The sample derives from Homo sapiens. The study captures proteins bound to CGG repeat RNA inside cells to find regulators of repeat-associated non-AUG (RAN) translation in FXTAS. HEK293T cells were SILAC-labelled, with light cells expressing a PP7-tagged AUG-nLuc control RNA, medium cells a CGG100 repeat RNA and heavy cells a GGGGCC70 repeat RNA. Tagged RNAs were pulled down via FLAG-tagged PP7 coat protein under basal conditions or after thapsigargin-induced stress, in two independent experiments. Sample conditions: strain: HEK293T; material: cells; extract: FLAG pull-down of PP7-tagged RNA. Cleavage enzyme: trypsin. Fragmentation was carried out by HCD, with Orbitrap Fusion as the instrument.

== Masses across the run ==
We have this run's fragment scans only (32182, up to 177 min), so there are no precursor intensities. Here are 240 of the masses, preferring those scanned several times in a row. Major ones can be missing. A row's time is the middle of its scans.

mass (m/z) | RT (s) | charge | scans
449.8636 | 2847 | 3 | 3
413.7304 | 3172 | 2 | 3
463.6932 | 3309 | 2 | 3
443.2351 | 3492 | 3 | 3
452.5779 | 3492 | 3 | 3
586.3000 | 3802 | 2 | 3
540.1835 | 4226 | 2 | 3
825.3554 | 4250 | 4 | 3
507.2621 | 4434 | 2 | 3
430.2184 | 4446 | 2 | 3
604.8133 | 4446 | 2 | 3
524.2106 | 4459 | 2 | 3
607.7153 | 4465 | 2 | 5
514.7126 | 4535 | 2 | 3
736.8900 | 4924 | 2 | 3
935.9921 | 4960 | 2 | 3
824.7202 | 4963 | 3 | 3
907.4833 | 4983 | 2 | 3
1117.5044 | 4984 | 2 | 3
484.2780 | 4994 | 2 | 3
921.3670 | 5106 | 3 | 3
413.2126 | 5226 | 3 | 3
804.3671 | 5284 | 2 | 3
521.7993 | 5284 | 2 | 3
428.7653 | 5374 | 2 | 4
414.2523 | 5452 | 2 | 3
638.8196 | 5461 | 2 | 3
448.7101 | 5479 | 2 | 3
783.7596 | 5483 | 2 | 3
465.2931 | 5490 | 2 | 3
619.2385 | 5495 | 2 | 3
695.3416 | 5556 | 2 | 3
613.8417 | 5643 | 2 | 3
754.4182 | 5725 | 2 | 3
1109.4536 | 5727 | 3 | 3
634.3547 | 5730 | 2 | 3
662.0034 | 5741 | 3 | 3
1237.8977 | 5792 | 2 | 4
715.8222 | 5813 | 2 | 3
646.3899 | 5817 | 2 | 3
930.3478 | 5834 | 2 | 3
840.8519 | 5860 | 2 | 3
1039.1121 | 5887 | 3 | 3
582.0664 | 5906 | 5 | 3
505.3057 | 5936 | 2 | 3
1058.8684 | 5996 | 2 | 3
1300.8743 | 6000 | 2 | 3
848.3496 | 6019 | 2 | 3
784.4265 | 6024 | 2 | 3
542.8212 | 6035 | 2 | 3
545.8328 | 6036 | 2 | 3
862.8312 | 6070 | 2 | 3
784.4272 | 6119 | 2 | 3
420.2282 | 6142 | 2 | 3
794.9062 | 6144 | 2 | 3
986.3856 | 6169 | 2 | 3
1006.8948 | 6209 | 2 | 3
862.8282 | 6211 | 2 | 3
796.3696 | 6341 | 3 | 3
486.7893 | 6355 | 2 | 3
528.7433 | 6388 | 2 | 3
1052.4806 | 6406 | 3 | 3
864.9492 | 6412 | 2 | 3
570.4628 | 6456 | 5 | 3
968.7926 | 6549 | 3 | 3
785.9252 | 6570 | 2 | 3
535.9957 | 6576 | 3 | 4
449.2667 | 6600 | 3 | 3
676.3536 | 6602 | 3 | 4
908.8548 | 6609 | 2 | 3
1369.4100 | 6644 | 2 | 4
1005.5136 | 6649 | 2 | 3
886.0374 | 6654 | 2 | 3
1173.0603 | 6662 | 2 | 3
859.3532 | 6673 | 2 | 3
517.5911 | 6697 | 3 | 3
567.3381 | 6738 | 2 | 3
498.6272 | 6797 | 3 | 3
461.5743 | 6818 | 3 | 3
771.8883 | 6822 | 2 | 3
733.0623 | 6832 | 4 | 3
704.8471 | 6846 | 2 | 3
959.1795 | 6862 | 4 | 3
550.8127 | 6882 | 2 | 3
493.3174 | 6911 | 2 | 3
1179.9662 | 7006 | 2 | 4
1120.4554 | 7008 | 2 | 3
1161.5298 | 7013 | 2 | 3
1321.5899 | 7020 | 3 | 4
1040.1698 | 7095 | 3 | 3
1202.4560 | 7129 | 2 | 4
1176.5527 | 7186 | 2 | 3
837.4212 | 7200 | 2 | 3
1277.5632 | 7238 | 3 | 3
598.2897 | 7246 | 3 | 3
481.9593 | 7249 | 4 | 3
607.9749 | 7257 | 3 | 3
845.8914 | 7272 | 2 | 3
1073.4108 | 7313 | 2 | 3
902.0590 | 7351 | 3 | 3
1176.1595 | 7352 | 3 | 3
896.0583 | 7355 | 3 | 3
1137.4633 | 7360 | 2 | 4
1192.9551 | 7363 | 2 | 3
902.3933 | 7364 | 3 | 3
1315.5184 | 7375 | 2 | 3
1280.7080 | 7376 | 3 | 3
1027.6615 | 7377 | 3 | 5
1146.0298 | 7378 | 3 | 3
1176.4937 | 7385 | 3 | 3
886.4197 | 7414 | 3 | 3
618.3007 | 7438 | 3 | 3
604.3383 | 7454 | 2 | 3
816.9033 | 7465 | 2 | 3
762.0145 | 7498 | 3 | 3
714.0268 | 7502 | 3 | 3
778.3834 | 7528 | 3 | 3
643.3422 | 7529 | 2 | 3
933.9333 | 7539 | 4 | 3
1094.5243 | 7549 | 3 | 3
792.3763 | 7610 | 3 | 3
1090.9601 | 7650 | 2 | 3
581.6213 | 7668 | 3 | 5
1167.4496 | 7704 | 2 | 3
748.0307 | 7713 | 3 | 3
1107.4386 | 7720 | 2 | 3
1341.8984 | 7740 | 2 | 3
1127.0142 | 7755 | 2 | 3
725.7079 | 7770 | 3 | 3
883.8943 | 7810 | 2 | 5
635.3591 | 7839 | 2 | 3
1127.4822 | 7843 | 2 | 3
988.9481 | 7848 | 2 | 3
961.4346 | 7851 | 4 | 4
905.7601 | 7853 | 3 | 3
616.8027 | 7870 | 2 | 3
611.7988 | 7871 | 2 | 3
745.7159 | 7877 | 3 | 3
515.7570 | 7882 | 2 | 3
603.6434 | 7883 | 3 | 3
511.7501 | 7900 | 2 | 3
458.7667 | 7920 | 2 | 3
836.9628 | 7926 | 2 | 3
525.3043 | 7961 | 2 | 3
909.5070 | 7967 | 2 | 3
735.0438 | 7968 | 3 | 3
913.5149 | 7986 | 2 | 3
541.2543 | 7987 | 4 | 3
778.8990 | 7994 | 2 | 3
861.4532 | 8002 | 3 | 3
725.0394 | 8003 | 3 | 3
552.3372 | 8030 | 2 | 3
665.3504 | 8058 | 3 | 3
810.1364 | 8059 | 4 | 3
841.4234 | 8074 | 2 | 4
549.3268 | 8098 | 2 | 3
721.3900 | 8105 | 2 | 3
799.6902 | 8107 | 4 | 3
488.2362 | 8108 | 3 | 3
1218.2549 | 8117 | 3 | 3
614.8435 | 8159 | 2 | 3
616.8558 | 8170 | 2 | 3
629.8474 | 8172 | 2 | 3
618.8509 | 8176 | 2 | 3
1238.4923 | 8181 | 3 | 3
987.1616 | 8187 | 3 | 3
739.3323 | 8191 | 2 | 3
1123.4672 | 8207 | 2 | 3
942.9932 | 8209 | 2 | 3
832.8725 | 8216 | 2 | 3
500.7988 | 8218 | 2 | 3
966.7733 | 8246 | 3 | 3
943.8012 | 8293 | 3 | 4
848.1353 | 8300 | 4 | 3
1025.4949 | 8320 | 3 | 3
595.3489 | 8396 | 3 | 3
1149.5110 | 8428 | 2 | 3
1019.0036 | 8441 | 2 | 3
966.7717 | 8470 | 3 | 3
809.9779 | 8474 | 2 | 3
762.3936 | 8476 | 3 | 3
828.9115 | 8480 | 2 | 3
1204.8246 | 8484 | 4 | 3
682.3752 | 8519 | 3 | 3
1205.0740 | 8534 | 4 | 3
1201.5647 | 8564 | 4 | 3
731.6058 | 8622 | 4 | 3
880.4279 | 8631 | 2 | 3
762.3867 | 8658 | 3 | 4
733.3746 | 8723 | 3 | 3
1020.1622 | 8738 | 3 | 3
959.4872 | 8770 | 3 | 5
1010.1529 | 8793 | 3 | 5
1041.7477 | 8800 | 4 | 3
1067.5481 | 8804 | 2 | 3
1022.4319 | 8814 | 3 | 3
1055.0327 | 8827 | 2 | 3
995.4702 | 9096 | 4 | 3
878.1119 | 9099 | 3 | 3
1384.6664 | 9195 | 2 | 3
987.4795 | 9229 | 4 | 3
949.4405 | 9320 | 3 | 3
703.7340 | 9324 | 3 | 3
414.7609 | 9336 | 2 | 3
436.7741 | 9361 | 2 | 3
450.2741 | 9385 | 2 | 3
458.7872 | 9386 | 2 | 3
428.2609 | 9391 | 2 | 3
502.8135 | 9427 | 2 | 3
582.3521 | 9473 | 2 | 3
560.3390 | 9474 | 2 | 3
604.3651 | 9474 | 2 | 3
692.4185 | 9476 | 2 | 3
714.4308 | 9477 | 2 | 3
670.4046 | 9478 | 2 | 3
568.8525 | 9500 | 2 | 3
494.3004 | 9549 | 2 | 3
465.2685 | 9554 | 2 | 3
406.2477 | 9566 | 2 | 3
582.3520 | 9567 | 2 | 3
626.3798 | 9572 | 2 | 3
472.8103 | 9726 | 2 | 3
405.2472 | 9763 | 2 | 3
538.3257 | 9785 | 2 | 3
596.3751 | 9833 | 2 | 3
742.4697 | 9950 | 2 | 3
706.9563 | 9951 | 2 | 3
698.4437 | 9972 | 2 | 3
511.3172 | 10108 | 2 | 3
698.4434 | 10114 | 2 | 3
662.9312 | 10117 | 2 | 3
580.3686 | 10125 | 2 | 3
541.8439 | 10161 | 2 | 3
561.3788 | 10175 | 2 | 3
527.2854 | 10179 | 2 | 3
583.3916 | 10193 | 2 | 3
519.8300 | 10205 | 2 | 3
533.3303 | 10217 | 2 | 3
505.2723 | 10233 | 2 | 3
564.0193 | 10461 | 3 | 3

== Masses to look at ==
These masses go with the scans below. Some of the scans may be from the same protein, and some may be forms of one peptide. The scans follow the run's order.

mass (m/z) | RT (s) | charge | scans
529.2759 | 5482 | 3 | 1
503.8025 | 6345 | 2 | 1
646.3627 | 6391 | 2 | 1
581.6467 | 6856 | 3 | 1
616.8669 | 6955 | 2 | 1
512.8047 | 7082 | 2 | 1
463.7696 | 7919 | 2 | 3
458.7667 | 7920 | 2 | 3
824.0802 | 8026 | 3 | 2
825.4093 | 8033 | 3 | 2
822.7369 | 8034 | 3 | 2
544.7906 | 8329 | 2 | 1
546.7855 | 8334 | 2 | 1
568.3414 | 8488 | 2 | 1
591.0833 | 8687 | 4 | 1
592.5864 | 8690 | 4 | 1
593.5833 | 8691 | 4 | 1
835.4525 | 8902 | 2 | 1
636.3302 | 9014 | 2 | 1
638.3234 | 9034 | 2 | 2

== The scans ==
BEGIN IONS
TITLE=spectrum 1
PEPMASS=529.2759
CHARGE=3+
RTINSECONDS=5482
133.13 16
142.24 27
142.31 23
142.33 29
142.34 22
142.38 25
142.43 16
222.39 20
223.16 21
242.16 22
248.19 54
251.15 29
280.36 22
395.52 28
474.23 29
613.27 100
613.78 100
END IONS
Peak annotations:
613.27	b10++
248.19	y2
474.23	b8++
251.15	b2
223.16	a2
133.13	y1-H2O
Candidates: {"HLDTLTEHYDIPK[Label:2H(4)]": "80%", "other": "20%"}

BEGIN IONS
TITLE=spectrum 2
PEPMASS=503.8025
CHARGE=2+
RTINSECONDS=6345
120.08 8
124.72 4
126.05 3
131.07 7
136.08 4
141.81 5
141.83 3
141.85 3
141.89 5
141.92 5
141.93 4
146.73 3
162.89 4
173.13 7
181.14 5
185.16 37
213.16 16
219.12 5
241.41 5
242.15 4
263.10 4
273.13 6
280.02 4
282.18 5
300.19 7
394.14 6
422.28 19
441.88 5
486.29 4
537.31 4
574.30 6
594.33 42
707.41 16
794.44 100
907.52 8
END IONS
Peak annotations:
794.44	y8
594.33	y6
185.16	a2
422.28	y4
707.41	y7
213.16	b2
907.52	y9
300.19	b3
282.18	b3-H2O
181.14	y1
537.31	y5
242.15	internal-GIA
Candidates: {"VLSIGDGIAR[Label:13C(6)]": "99%"}

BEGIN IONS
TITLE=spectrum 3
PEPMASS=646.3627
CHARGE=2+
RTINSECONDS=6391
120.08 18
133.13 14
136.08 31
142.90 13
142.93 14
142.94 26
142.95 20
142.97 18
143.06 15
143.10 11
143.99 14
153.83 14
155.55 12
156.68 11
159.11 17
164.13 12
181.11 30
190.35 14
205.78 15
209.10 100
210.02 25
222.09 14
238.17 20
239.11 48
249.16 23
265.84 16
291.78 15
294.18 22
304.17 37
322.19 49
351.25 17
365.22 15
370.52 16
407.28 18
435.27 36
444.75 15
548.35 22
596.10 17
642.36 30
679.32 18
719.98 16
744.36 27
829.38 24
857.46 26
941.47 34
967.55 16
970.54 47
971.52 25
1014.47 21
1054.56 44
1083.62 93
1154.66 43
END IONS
Peak annotations:
209.10	b2
1083.62	y9
322.19	b3
970.54	y8
1054.56	b9
1154.66	y10
304.17	b3-H2O
435.27	b4
941.47	b8
136.08	immonium Y
181.11	a2
744.36	y6
857.46	y7
548.35	b5
238.17	y2
407.28	a4
351.25	y3
133.13	y1-H2O
Candidates: {"HALIIYDDLSK[Label:2H(4)]": "99%"}

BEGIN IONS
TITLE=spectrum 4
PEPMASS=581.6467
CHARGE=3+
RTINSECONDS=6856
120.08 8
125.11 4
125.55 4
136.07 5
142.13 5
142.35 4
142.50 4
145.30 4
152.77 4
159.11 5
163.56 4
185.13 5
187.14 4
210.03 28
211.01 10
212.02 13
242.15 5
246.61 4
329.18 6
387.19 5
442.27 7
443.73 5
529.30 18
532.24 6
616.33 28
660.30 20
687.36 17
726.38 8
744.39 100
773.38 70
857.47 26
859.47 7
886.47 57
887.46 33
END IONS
Peak annotations:
744.39	y8
773.38	b7
886.47	b8
616.33	y6
857.47	y9
660.30	b6
529.30	y5
687.36	y7
726.38	y8-H2O
442.27	y4
532.24	b4
329.18	y3
443.73	b8++
242.15	y2
136.07	immonium Y
387.19	b7++
185.13	y1
Candidates: {"YR[Label:13C(6)15N(4)]SDGALLLGASSLSGR[Label:13C(6)15N(4)]": "99%"}

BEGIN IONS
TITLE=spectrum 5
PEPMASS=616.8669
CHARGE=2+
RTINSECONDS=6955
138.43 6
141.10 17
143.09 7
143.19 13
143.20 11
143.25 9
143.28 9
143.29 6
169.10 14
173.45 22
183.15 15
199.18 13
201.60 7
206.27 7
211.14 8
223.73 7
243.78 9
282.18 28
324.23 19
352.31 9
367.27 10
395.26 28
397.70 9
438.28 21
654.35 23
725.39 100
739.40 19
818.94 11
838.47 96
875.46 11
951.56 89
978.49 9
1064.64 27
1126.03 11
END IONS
Peak annotations:
725.39	y7
838.47	y8
951.56	y9
282.18	b3
395.26	b4
1064.64	y10
654.35	y6
438.28	y4
324.23	internal-PIL
141.10	a2
183.15	internal-PI-CO
169.10	b2
367.27	a4
211.14	internal-PI
Candidates: {"APILIATDVASR[Label:13C(6)]": "99%"}

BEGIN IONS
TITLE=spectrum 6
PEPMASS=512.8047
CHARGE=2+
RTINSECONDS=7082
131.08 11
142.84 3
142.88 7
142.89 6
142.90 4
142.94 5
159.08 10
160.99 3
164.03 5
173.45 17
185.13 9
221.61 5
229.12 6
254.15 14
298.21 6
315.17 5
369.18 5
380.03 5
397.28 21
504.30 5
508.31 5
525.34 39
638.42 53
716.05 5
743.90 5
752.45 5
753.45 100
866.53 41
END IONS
Peak annotations:
753.45	y6
638.42	y5
866.53	y7
525.34	y4
397.28	y3
254.15	b3-H2O
131.08	a2
159.08	b2
185.13	y1
298.21	y2
229.12	internal-LD
369.18	b4-H2O
508.31	y4-NH3
Candidates: {"GTLDLQVIR[Label:13C(6)15N(4)]": "99%"}

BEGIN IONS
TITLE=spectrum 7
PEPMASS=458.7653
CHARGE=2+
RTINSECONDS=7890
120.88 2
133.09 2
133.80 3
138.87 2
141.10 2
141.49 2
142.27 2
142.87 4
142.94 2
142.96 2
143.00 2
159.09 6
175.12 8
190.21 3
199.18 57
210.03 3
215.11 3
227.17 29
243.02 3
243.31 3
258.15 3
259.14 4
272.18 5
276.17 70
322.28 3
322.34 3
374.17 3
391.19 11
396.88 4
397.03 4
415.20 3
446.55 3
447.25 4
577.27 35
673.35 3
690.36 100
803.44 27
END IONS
Peak annotations:
690.36	y5
276.17	y2
199.18	a2
577.27	y4
227.17	b2
803.44	y6
391.19	y3
175.12	y1
159.09	immonium W
259.14	y2-NH3
374.17	y3-NH3
258.15	y2-H2O
415.20	internal-LWD
Candidates: {"ILLWDTR": "99%"}

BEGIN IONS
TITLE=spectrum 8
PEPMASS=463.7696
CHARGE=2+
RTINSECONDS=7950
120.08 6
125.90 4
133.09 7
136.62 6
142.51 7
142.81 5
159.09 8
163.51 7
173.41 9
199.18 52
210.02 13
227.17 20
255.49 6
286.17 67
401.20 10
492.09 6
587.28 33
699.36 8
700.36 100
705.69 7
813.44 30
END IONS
Compared with scan 7, this peptide measures about 10.01 Da heavier. Shared peaks include scan 7's b2. Shifted by that mass: that scan's y2 to 286.17, y3 to 401.20, y4 to 587.28, y5 to 700.36, y6 to 813.44.
Peak annotations:
700.36	y5
286.17	y2
199.18	a2
587.28	y4
813.44	y6
227.17	b2
401.20	y3
159.09	immonium W
Candidates: {"ILLWDTR[Label:13C(6)15N(4)]": "99%"}

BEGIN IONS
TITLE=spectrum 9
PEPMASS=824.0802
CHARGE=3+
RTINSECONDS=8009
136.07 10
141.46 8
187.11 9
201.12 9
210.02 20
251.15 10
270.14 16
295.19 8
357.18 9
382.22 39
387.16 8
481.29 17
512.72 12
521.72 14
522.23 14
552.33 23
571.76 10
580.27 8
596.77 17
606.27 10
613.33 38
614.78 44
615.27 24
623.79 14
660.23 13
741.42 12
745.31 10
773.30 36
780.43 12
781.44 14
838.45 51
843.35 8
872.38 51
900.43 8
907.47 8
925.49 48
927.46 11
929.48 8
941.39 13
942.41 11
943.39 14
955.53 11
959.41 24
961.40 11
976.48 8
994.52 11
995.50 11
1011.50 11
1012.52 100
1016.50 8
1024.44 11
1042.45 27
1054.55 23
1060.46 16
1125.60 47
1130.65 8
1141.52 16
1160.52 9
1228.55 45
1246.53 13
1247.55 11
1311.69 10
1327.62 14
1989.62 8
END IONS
Peak annotations:
1012.52	y11
838.45	y9
872.38	b7
925.49	y10
1125.60	y12
1228.55	b11-H2O
614.78	b11-H2O++
382.22	y4
773.30	b6
1042.45	b9-H2O
959.41	b8
552.33	y6
481.29	y5
1141.52	b10-H2O
1060.46	b9
781.44	y8
522.23	b9-H2O++ isotope
521.72	b9-H2O++
623.79	b11++
1327.62	b12-H2O
941.39	b8-H2O
660.23	b5
1246.53	b11
995.50	y11-NH3
994.52	y11-H2O
136.07	immonium Y
1311.69	y14
187.11	internal-VS
201.12	internal-TV
907.47	y10-H2O
580.27	b10++
295.19	y3
387.16	b6++
Candidates: {"YEHDDIVSTVSVLSSGTQAVSGSK[Label:2H(4)]": "99%"}

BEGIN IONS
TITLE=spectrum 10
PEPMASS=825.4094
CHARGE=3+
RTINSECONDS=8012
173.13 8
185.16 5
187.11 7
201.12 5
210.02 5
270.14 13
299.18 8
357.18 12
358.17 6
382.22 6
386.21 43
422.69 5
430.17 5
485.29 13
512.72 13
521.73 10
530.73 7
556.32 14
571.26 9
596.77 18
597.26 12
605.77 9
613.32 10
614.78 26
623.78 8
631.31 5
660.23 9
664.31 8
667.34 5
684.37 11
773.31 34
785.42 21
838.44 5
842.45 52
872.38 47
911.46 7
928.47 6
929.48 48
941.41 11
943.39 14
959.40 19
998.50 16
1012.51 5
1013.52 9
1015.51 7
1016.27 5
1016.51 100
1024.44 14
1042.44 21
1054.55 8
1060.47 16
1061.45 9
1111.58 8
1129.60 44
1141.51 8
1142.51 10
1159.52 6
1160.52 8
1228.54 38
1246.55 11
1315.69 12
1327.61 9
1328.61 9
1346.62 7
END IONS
Against scan 9, the neutral mass is about 3.99 Da heavier. The peaks in common include scan 9's b5, b6, b7, b8, b9, b11 and b11++. Moved by the same mass: that scan's y3 to 299.18, y4 to 386.21, y5 to 485.29, y6 to 556.32, y8 to 785.42.
Peak annotations:
1016.51	y11
842.45	y9
929.48	y10
872.38	b7
1129.60	y12
386.21	y4
1228.54	b11-H2O
773.31	b6
614.78	b11-H2O++
785.42	y8
1042.44	b9-H2O
959.40	b8
1060.47	b9
998.50	y11-H2O
556.32	y6
270.14	y6-NH3++
485.29	y5
1315.69	y14
941.41	b8-H2O
684.37	y7
1246.55	b11
521.73	b9-H2O++
1142.51	b10-H2O isotope
571.26	b10-H2O++
660.23	b5
1328.61	b12-H2O isotope
1327.61	b12-H2O
299.18	y3
664.31	b12-H2O++
1111.58	y12-H2O
173.13	internal-TV-CO
1160.52	b10 isotope
623.78	b11++
1141.51	b10-H2O
187.11	internal-VS
911.46	y10-H2O
530.73	b9++
1159.52	b10
358.17	internal-GTQA
667.34	y7-NH3
201.12	internal-TV
430.17	b3
Candidates: {"YEHDDIVSTVSVLSSGTQAVSGSK[Label:13C(6)15N(2)]": "99%"}

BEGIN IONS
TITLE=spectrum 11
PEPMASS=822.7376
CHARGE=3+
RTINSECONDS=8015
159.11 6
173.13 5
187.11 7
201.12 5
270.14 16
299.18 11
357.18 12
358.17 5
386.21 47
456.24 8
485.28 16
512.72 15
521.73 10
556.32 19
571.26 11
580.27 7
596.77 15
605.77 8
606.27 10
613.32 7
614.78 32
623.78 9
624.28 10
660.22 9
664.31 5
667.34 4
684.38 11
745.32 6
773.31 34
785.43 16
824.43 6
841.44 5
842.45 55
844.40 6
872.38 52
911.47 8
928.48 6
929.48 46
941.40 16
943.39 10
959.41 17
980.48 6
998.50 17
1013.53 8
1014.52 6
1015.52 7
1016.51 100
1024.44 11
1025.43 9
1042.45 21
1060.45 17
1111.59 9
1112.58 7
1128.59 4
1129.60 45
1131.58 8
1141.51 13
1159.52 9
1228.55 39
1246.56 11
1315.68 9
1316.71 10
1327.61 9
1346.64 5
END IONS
Relative to scan 9, this peptide measures about 4.03 Da lighter. Recurring here: that scan's b5, b6, b7, b8, b9, b10++, b11 and b11++.
Peak annotations:
872.38	b7
1228.55	b11-H2O
773.31	b6
614.78	b11-H2O++
1042.45	b9-H2O
959.41	b8
1060.45	b9
941.40	b8-H2O
1141.51	b10-H2O
1246.56	b11
571.26	b10-H2O++
521.73	b9-H2O++
624.28	b11++ isotope
1327.61	b12-H2O
1159.52	b10
660.22	b5
623.78	b11++
580.27	b10++
745.32	a6
664.31	b12-H2O++
Candidates: {"YEHDDIVSTVSVLSSGTQAVSGSK": "90%"}

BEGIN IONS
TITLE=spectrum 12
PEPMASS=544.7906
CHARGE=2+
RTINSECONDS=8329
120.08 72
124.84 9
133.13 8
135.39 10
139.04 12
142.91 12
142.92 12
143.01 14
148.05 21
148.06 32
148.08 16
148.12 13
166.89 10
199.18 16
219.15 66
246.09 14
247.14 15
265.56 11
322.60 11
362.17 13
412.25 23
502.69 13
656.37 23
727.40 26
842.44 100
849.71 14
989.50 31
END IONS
Peak annotations:
842.44	y7
120.08	immonium F
219.15	a2
989.50	y8
727.40	y6
412.25	y3
656.37	y5
247.14	b2
246.09	internal-MN
362.17	b3
133.13	y1-H2O
Candidates: {"VFDAIMNFK[Label:2H(4)]": "99%"}

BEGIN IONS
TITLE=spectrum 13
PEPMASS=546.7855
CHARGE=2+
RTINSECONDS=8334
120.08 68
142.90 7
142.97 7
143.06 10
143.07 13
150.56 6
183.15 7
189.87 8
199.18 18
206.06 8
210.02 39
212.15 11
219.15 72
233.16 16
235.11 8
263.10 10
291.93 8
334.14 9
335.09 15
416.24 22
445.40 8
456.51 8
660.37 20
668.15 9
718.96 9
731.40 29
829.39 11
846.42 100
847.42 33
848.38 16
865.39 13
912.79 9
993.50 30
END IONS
Against scan 12, this peptide measures about 3.99 Da heavier. Moved by the same mass: that scan's y3 to 416.24, y5 to 660.37, y6 to 731.40, y7 to 846.42, y8 to 993.50.
Peak annotations:
846.42	y7
219.15	a2
120.08	immonium F
993.50	y8
731.40	y6
416.24	y3
660.37	y5
829.39	y7-NH3
263.10	internal-FD
334.14	internal-FDA
235.11	internal-FD-CO
Candidates: {"VFDAIMNFK[Label:13C(6)15N(2)]": "99%"}

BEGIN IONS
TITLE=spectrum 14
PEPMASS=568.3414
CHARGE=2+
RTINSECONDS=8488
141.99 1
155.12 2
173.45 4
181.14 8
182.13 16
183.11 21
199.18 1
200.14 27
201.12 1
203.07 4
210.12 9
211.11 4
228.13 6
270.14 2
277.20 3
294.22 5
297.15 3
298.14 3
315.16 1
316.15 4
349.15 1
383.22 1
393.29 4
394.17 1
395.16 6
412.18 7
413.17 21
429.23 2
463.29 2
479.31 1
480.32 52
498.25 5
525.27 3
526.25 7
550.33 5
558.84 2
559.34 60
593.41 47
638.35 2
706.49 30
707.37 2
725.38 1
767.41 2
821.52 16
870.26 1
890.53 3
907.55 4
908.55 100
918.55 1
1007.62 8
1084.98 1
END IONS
Peak annotations:
908.55	y8
559.34	precursor-H2O++
480.32	y4
593.41	y5
706.49	y6
200.14	a2
413.17	b4-NH3
183.11	internal-IS-H2O
821.52	y7
210.12	b2-H2O
181.14	y1
1007.62	y9
412.18	b4-H2O
526.25	b5-NH3
228.13	b2
294.22	y2
393.29	y3
211.11	b2-NH3
203.07	internal-SD
316.15	internal-SDL
277.20	y2-NH3
297.15	b3-H2O
298.14	b3-NH3
525.27	b5-H2O
638.35	b6-H2O
463.29	y4-NH3
429.23	internal-SDLI
315.16	b3
201.12	internal-IS
725.38	b7-H2O
Candidates: {"QVSDLISVLR[Label:13C(6)]": "99%"}

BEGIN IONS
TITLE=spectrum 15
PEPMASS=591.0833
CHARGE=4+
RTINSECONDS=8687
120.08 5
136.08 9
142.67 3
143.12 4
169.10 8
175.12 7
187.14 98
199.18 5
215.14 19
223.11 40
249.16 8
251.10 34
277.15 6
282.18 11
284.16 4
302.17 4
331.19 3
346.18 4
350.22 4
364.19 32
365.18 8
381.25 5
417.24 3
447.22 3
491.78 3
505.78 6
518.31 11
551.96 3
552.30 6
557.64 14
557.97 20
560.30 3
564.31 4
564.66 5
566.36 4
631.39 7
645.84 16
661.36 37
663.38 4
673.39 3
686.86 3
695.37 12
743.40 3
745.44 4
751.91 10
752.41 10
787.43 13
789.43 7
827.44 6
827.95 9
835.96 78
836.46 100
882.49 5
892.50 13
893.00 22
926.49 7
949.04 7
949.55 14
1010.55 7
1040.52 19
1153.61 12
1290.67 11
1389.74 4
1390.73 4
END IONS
Peak annotations:
836.46	y14++ isotope
187.14	a2
835.96	y14++
223.11	internal-SY-CO
661.36	y5
251.10	internal-SY
364.19	internal-LSY
893.00	y15++ isotope
557.97	y14+++ isotope
215.14	b2
1040.52	y8
645.84	y10++
557.64	y14+++
949.55	y16++ isotope
787.43	y13++
892.50	y15++
1153.61	y9
695.37	y11++
1290.67	y10
518.31	internal-PAIVH
282.18	internal-LPA
752.41	y12++ isotope
751.91	y12++
136.08	immonium Y
827.95	y14-NH3++ isotope
169.10	internal-PA
249.16	internal-YL-CO
949.04	y16++
631.39	internal-PAIVHI
789.43	y6
175.12	y1
926.49	y7
277.15	internal-YL
827.44	y14-NH3++
120.08	immonium F
381.25	internal-PAIV
302.17	b3
284.16	b3-H2O
346.18	internal-LSY-H2O
1389.74	y11
564.31	y4
350.22	internal-IVH
417.24	y3
560.30	b5-H2O
447.22	b4-H2O
673.39	b6-H2O
743.40	y12-NH3++
686.86	y11-NH3++
331.19	y5++
Candidates: {"TLSYLLPAIVHINHQPFLER": "99%"}

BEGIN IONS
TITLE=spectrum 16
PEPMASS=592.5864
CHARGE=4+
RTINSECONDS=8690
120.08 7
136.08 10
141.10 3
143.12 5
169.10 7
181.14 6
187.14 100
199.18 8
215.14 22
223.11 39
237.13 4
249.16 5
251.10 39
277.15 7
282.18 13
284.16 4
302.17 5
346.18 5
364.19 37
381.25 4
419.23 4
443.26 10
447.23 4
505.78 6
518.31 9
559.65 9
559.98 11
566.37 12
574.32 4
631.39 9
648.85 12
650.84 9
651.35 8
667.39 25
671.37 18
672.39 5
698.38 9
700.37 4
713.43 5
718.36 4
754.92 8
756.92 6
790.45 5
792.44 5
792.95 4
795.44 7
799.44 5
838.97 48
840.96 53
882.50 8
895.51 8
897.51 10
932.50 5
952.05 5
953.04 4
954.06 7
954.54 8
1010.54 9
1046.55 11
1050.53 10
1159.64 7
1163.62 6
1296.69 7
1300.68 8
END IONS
Relative to scan 15, this peptide measures about 6.01 Da heavier. The peaks in common include that scan's b2 and b3. Moved by the same mass: scan 15's y5 to 667.39, y6 to 795.44, y7 to 932.50, y8 to 1046.55, y9 to 1159.64.
Peak annotations:
187.14	a2
838.97	y14++
251.10	internal-SY
223.11	internal-SY-CO
364.19	internal-LSY
667.39	y5
215.14	b2
282.18	internal-LPA
648.85	y10++
559.98	y14+++ isotope
1046.55	y8
136.08	immonium Y
698.38	y11++
518.31	internal-PAIVH
559.65	y14+++
631.39	internal-PAIVHI
754.92	y12++
895.51	y15++
1159.64	y9
120.08	immonium F
1296.69	y10
795.44	y6
169.10	internal-PA
277.15	y4-NH3++
181.14	y1
790.45	y13++
346.18	internal-LSY-H2O
952.05	y16++
932.50	y7
302.17	b3
381.25	internal-PAIV
447.23	b4-H2O
284.16	b3-H2O
237.13	internal-VH
141.10	internal-PA-CO
Candidates: {"TLSYLLPAIVHINHQPFLER[Label:13C(6)]": "99%"}

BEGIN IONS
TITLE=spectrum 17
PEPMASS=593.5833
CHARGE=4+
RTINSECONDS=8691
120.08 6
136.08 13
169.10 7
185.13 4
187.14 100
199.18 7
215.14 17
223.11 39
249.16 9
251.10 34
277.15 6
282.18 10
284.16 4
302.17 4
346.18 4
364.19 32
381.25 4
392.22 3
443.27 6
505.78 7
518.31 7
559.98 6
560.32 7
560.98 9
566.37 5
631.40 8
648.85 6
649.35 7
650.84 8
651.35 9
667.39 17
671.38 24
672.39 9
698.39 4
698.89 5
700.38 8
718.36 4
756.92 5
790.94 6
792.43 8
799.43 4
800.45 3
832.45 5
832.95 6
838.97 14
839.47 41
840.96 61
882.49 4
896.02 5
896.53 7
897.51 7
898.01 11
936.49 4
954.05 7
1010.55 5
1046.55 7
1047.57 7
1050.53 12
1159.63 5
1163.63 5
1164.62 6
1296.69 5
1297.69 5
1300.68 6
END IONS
Relative to scan 15, this peptide measures about 10.00 Da heavier. Shared peaks include that scan's b2 and b3. Moved by the same mass: that scan's y5 to 671.38, y6 to 799.43, y7 to 936.49, y8 to 1050.53, y9 to 1163.63.
Peak annotations:
187.14	a2
840.96	y14++
223.11	internal-SY-CO
251.10	internal-SY
364.19	internal-LSY
671.38	y5
215.14	b2
136.08	immonium Y
1050.53	y8
898.01	y15++ isotope
282.18	internal-LPA
249.16	internal-YL-CO
651.35	y10++ isotope
560.98	y14+++
650.84	y10++
700.38	y11++
792.43	y13++
631.40	internal-PAIVHI
518.31	internal-PAIVH
169.10	internal-PA
954.05	y16++
897.51	y15++
832.95	y14-NH3++ isotope
277.15	internal-YL
120.08	immonium F
1164.62	y9 isotope
1300.68	y10
756.92	y12++
1163.63	y9
832.45	y14-NH3++
799.43	y6
936.49	y7
284.16	b3-H2O
302.17	b3
381.25	internal-PAIV
185.13	y1
346.18	internal-LSY-H2O
Candidates: {"TLSYLLPAIVHINHQPFLER[Label:13C(6)15N(4)]": "99%"}

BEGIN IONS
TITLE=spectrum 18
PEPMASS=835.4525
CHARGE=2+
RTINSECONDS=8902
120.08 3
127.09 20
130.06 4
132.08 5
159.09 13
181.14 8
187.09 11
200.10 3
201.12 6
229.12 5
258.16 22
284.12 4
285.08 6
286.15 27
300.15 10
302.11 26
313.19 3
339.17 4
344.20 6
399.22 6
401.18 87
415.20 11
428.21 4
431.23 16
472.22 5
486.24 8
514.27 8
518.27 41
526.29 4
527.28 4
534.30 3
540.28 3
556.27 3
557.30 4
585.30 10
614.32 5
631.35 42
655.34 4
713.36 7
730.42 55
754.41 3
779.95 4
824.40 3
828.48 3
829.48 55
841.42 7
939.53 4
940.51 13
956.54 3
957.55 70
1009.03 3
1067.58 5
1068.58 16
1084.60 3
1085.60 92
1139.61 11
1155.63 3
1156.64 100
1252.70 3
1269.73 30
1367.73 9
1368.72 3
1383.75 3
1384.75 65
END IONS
Peak annotations:
1156.64	y10
1085.60	y9
401.18	b3
957.55	y8
1384.75	y12
829.48	y7
730.42	y6
631.35	y5
518.27	y4
1269.73	y11
286.15	b2
302.11	internal-WD
258.16	a2
431.23	y3
1068.58	y9-NH3
159.09	immonium W
415.20	internal-WDL
1139.61	y10-NH3
585.30	b5
300.15	internal-DLA
1367.73	y12-NH3
514.27	b4
181.14	y1
841.42	b7
713.36	b6
344.20	y2
201.12	internal-LS
1067.58	y9-H2O
229.12	internal-DL
428.21	internal-DLAQ
939.53	y8-H2O
534.30	y9-H2O++
1252.70	y11-NH3
200.10	internal-AQ
824.40	b7-NH3
313.19	internal-LAQ
Candidates: {"VWDLAQQVVLSSYR[Label:13C(6)]": "99%"}

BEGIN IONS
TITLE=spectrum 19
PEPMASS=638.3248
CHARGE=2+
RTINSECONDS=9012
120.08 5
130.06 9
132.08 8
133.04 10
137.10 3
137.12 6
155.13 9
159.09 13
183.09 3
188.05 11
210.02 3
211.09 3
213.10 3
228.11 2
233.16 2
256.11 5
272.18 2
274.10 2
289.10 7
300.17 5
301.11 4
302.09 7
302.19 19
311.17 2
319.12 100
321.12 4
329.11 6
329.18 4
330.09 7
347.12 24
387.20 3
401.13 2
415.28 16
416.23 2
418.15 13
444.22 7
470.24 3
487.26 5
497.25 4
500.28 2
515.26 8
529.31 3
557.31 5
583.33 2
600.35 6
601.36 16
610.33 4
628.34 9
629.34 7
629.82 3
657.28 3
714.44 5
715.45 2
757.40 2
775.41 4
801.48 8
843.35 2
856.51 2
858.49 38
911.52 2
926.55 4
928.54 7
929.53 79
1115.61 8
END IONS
Peak annotations:
319.12	a2
929.53	y8
858.49	y7
347.12	b2
302.19	y2
415.28	y3
601.36	y4
418.15	b3
159.09	immonium W
133.04	a1
155.13	y1
801.48	y6
1115.61	y9
444.22	internal-GSLW
329.11	b2-H2O
137.12	y1-H2O
714.44	y5
300.17	internal-LW
120.08	immonium F
329.18	internal-AGSL
657.28	b6-H2O
387.20	internal-SLW
843.35	b7-H2O
500.28	internal-SLWL
911.52	y8-H2O
272.18	internal-LW-CO
Candidates: {"C[Carbamidomethyl]WAGSLWLFK[Label:13C(6)15N(2)]": "99%"}

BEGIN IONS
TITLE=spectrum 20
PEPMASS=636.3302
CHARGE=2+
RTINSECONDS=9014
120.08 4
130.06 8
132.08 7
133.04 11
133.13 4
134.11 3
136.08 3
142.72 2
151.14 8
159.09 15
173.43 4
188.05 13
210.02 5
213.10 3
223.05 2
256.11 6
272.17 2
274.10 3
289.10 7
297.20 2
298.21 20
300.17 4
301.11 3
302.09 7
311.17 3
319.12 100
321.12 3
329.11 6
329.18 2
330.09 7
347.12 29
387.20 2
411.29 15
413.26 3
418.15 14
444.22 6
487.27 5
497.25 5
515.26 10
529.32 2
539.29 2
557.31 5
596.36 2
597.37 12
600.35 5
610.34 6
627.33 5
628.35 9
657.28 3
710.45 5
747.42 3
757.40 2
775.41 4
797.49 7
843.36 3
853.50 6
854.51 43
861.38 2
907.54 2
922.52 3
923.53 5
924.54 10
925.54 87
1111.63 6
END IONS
Against scan 19, this peptide measures about 3.99 Da lighter. Recurring here: that scan's b2 and b3. Shifted by that mass: scan 19's y1 to 151.14, y2 to 298.21, y3 to 411.29, y4 to 597.37, y5 to 710.45.
Peak annotations:
319.12	a2
925.54	y8
854.51	y7
347.12	b2
298.21	y2
411.29	y3
159.09	immonium W
418.15	b3
597.37	y4
133.04	a1
151.14	y1
797.49	y6
444.22	internal-GSLW
1111.63	y9
329.11	b2-H2O
627.33	precursor-H2O++
710.45	y5
120.08	immonium F
133.13	y1-H2O
300.17	internal-LW
843.36	b7-H2O
657.28	b6-H2O
413.26	internal-LWL
134.11	y1-NH3
861.38	b7
907.54	y8-H2O
329.18	internal-AGSL
387.20	internal-SLW
272.17	internal-LW-CO
Candidates: {"C[Carbamidomethyl]WAGSLWLFK[Label:2H(4)]": "99%"}

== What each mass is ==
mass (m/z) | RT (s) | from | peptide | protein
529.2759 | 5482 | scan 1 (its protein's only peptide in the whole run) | HLDTLTEHYDIPK[Label:2H(4)] (uncertain) | FAM32A, if the peptide is right (rests on one peptide)
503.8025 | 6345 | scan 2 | VLSIGDGIAR[Label:13C(6)] | ATP5F1A
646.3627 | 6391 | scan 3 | HALIIYDDLSK[Label:2H(4)] | ATP5F1A
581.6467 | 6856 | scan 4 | YR[Label:13C(6)15N(4)]SDGALLLGASSLSGR[Label:13C(6)15N(4)] | WDR77
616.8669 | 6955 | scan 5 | APILIATDVASR[Label:13C(6)] | DDX5 (or a close relative)
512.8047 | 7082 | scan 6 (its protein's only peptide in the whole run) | GTLDLQVIR[Label:13C(6)15N(4)] | SPINDOC (rests on one peptide)
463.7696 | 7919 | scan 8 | ILLWDTR[Label:13C(6)15N(4)] | WDR77 (or a close relative)
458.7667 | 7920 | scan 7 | ILLWDTR | WDR77 (or a close relative)
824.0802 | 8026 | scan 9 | YEHDDIVSTVSVLSSGTQAVSGSK[Label:2H(4)] | WDR77
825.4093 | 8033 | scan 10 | YEHDDIVSTVSVLSSGTQAVSGSK[Label:13C(6)15N(2)] | WDR77
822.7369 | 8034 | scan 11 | YEHDDIVSTVSVLSSGTQAVSGSK | WDR77
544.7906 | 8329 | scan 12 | VFDAIMNFK[Label:2H(4)] | EEF2
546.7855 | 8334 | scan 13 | VFDAIMNFK[Label:13C(6)15N(2)] | EEF2
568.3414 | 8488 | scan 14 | QVSDLISVLR[Label:13C(6)] | DDX5
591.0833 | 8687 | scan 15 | TLSYLLPAIVHINHQPFLER | DDX5
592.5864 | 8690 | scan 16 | TLSYLLPAIVHINHQPFLER[Label:13C(6)] | DDX5
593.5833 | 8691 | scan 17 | TLSYLLPAIVHINHQPFLER[Label:13C(6)15N(4)] | DDX5
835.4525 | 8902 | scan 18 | VWDLAQQVVLSSYR[Label:13C(6)] | WDR77
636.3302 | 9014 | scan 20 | C[Carbamidomethyl]WAGSLWLFK[Label:2H(4)] | WDR77
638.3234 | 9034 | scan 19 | C[Carbamidomethyl]WAGSLWLFK[Label:13C(6)15N(2)] | WDR77

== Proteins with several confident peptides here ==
- Scans 2 and 3: 2 peptides of ATP synthase F(1) complex subunit alpha, mitochondrial (ATP5F1A, P25705). These scans cover residues 74-83 and 306-316 of its 553 residues.
- Scans 4, 7, 8, 9, 10, 11, 18, 19 and 20: 5 peptides of Methylosome protein WDR77 (WDR77, Q9BQA1). These scans cover residues 36-62, 122-145, 151-164 and 192-198 of its 342 residues. 1 of the peptides could also come from a close relative.
- Scans 5, 14, 15, 16 and 17: 3 peptides of Probable ATP-dependent RNA helicase DDX5 (DDX5, P17844). These scans cover residues 145-164, 392-403 and 452-461 of its 614 residues. 1 of the peptides could also come from a close relative.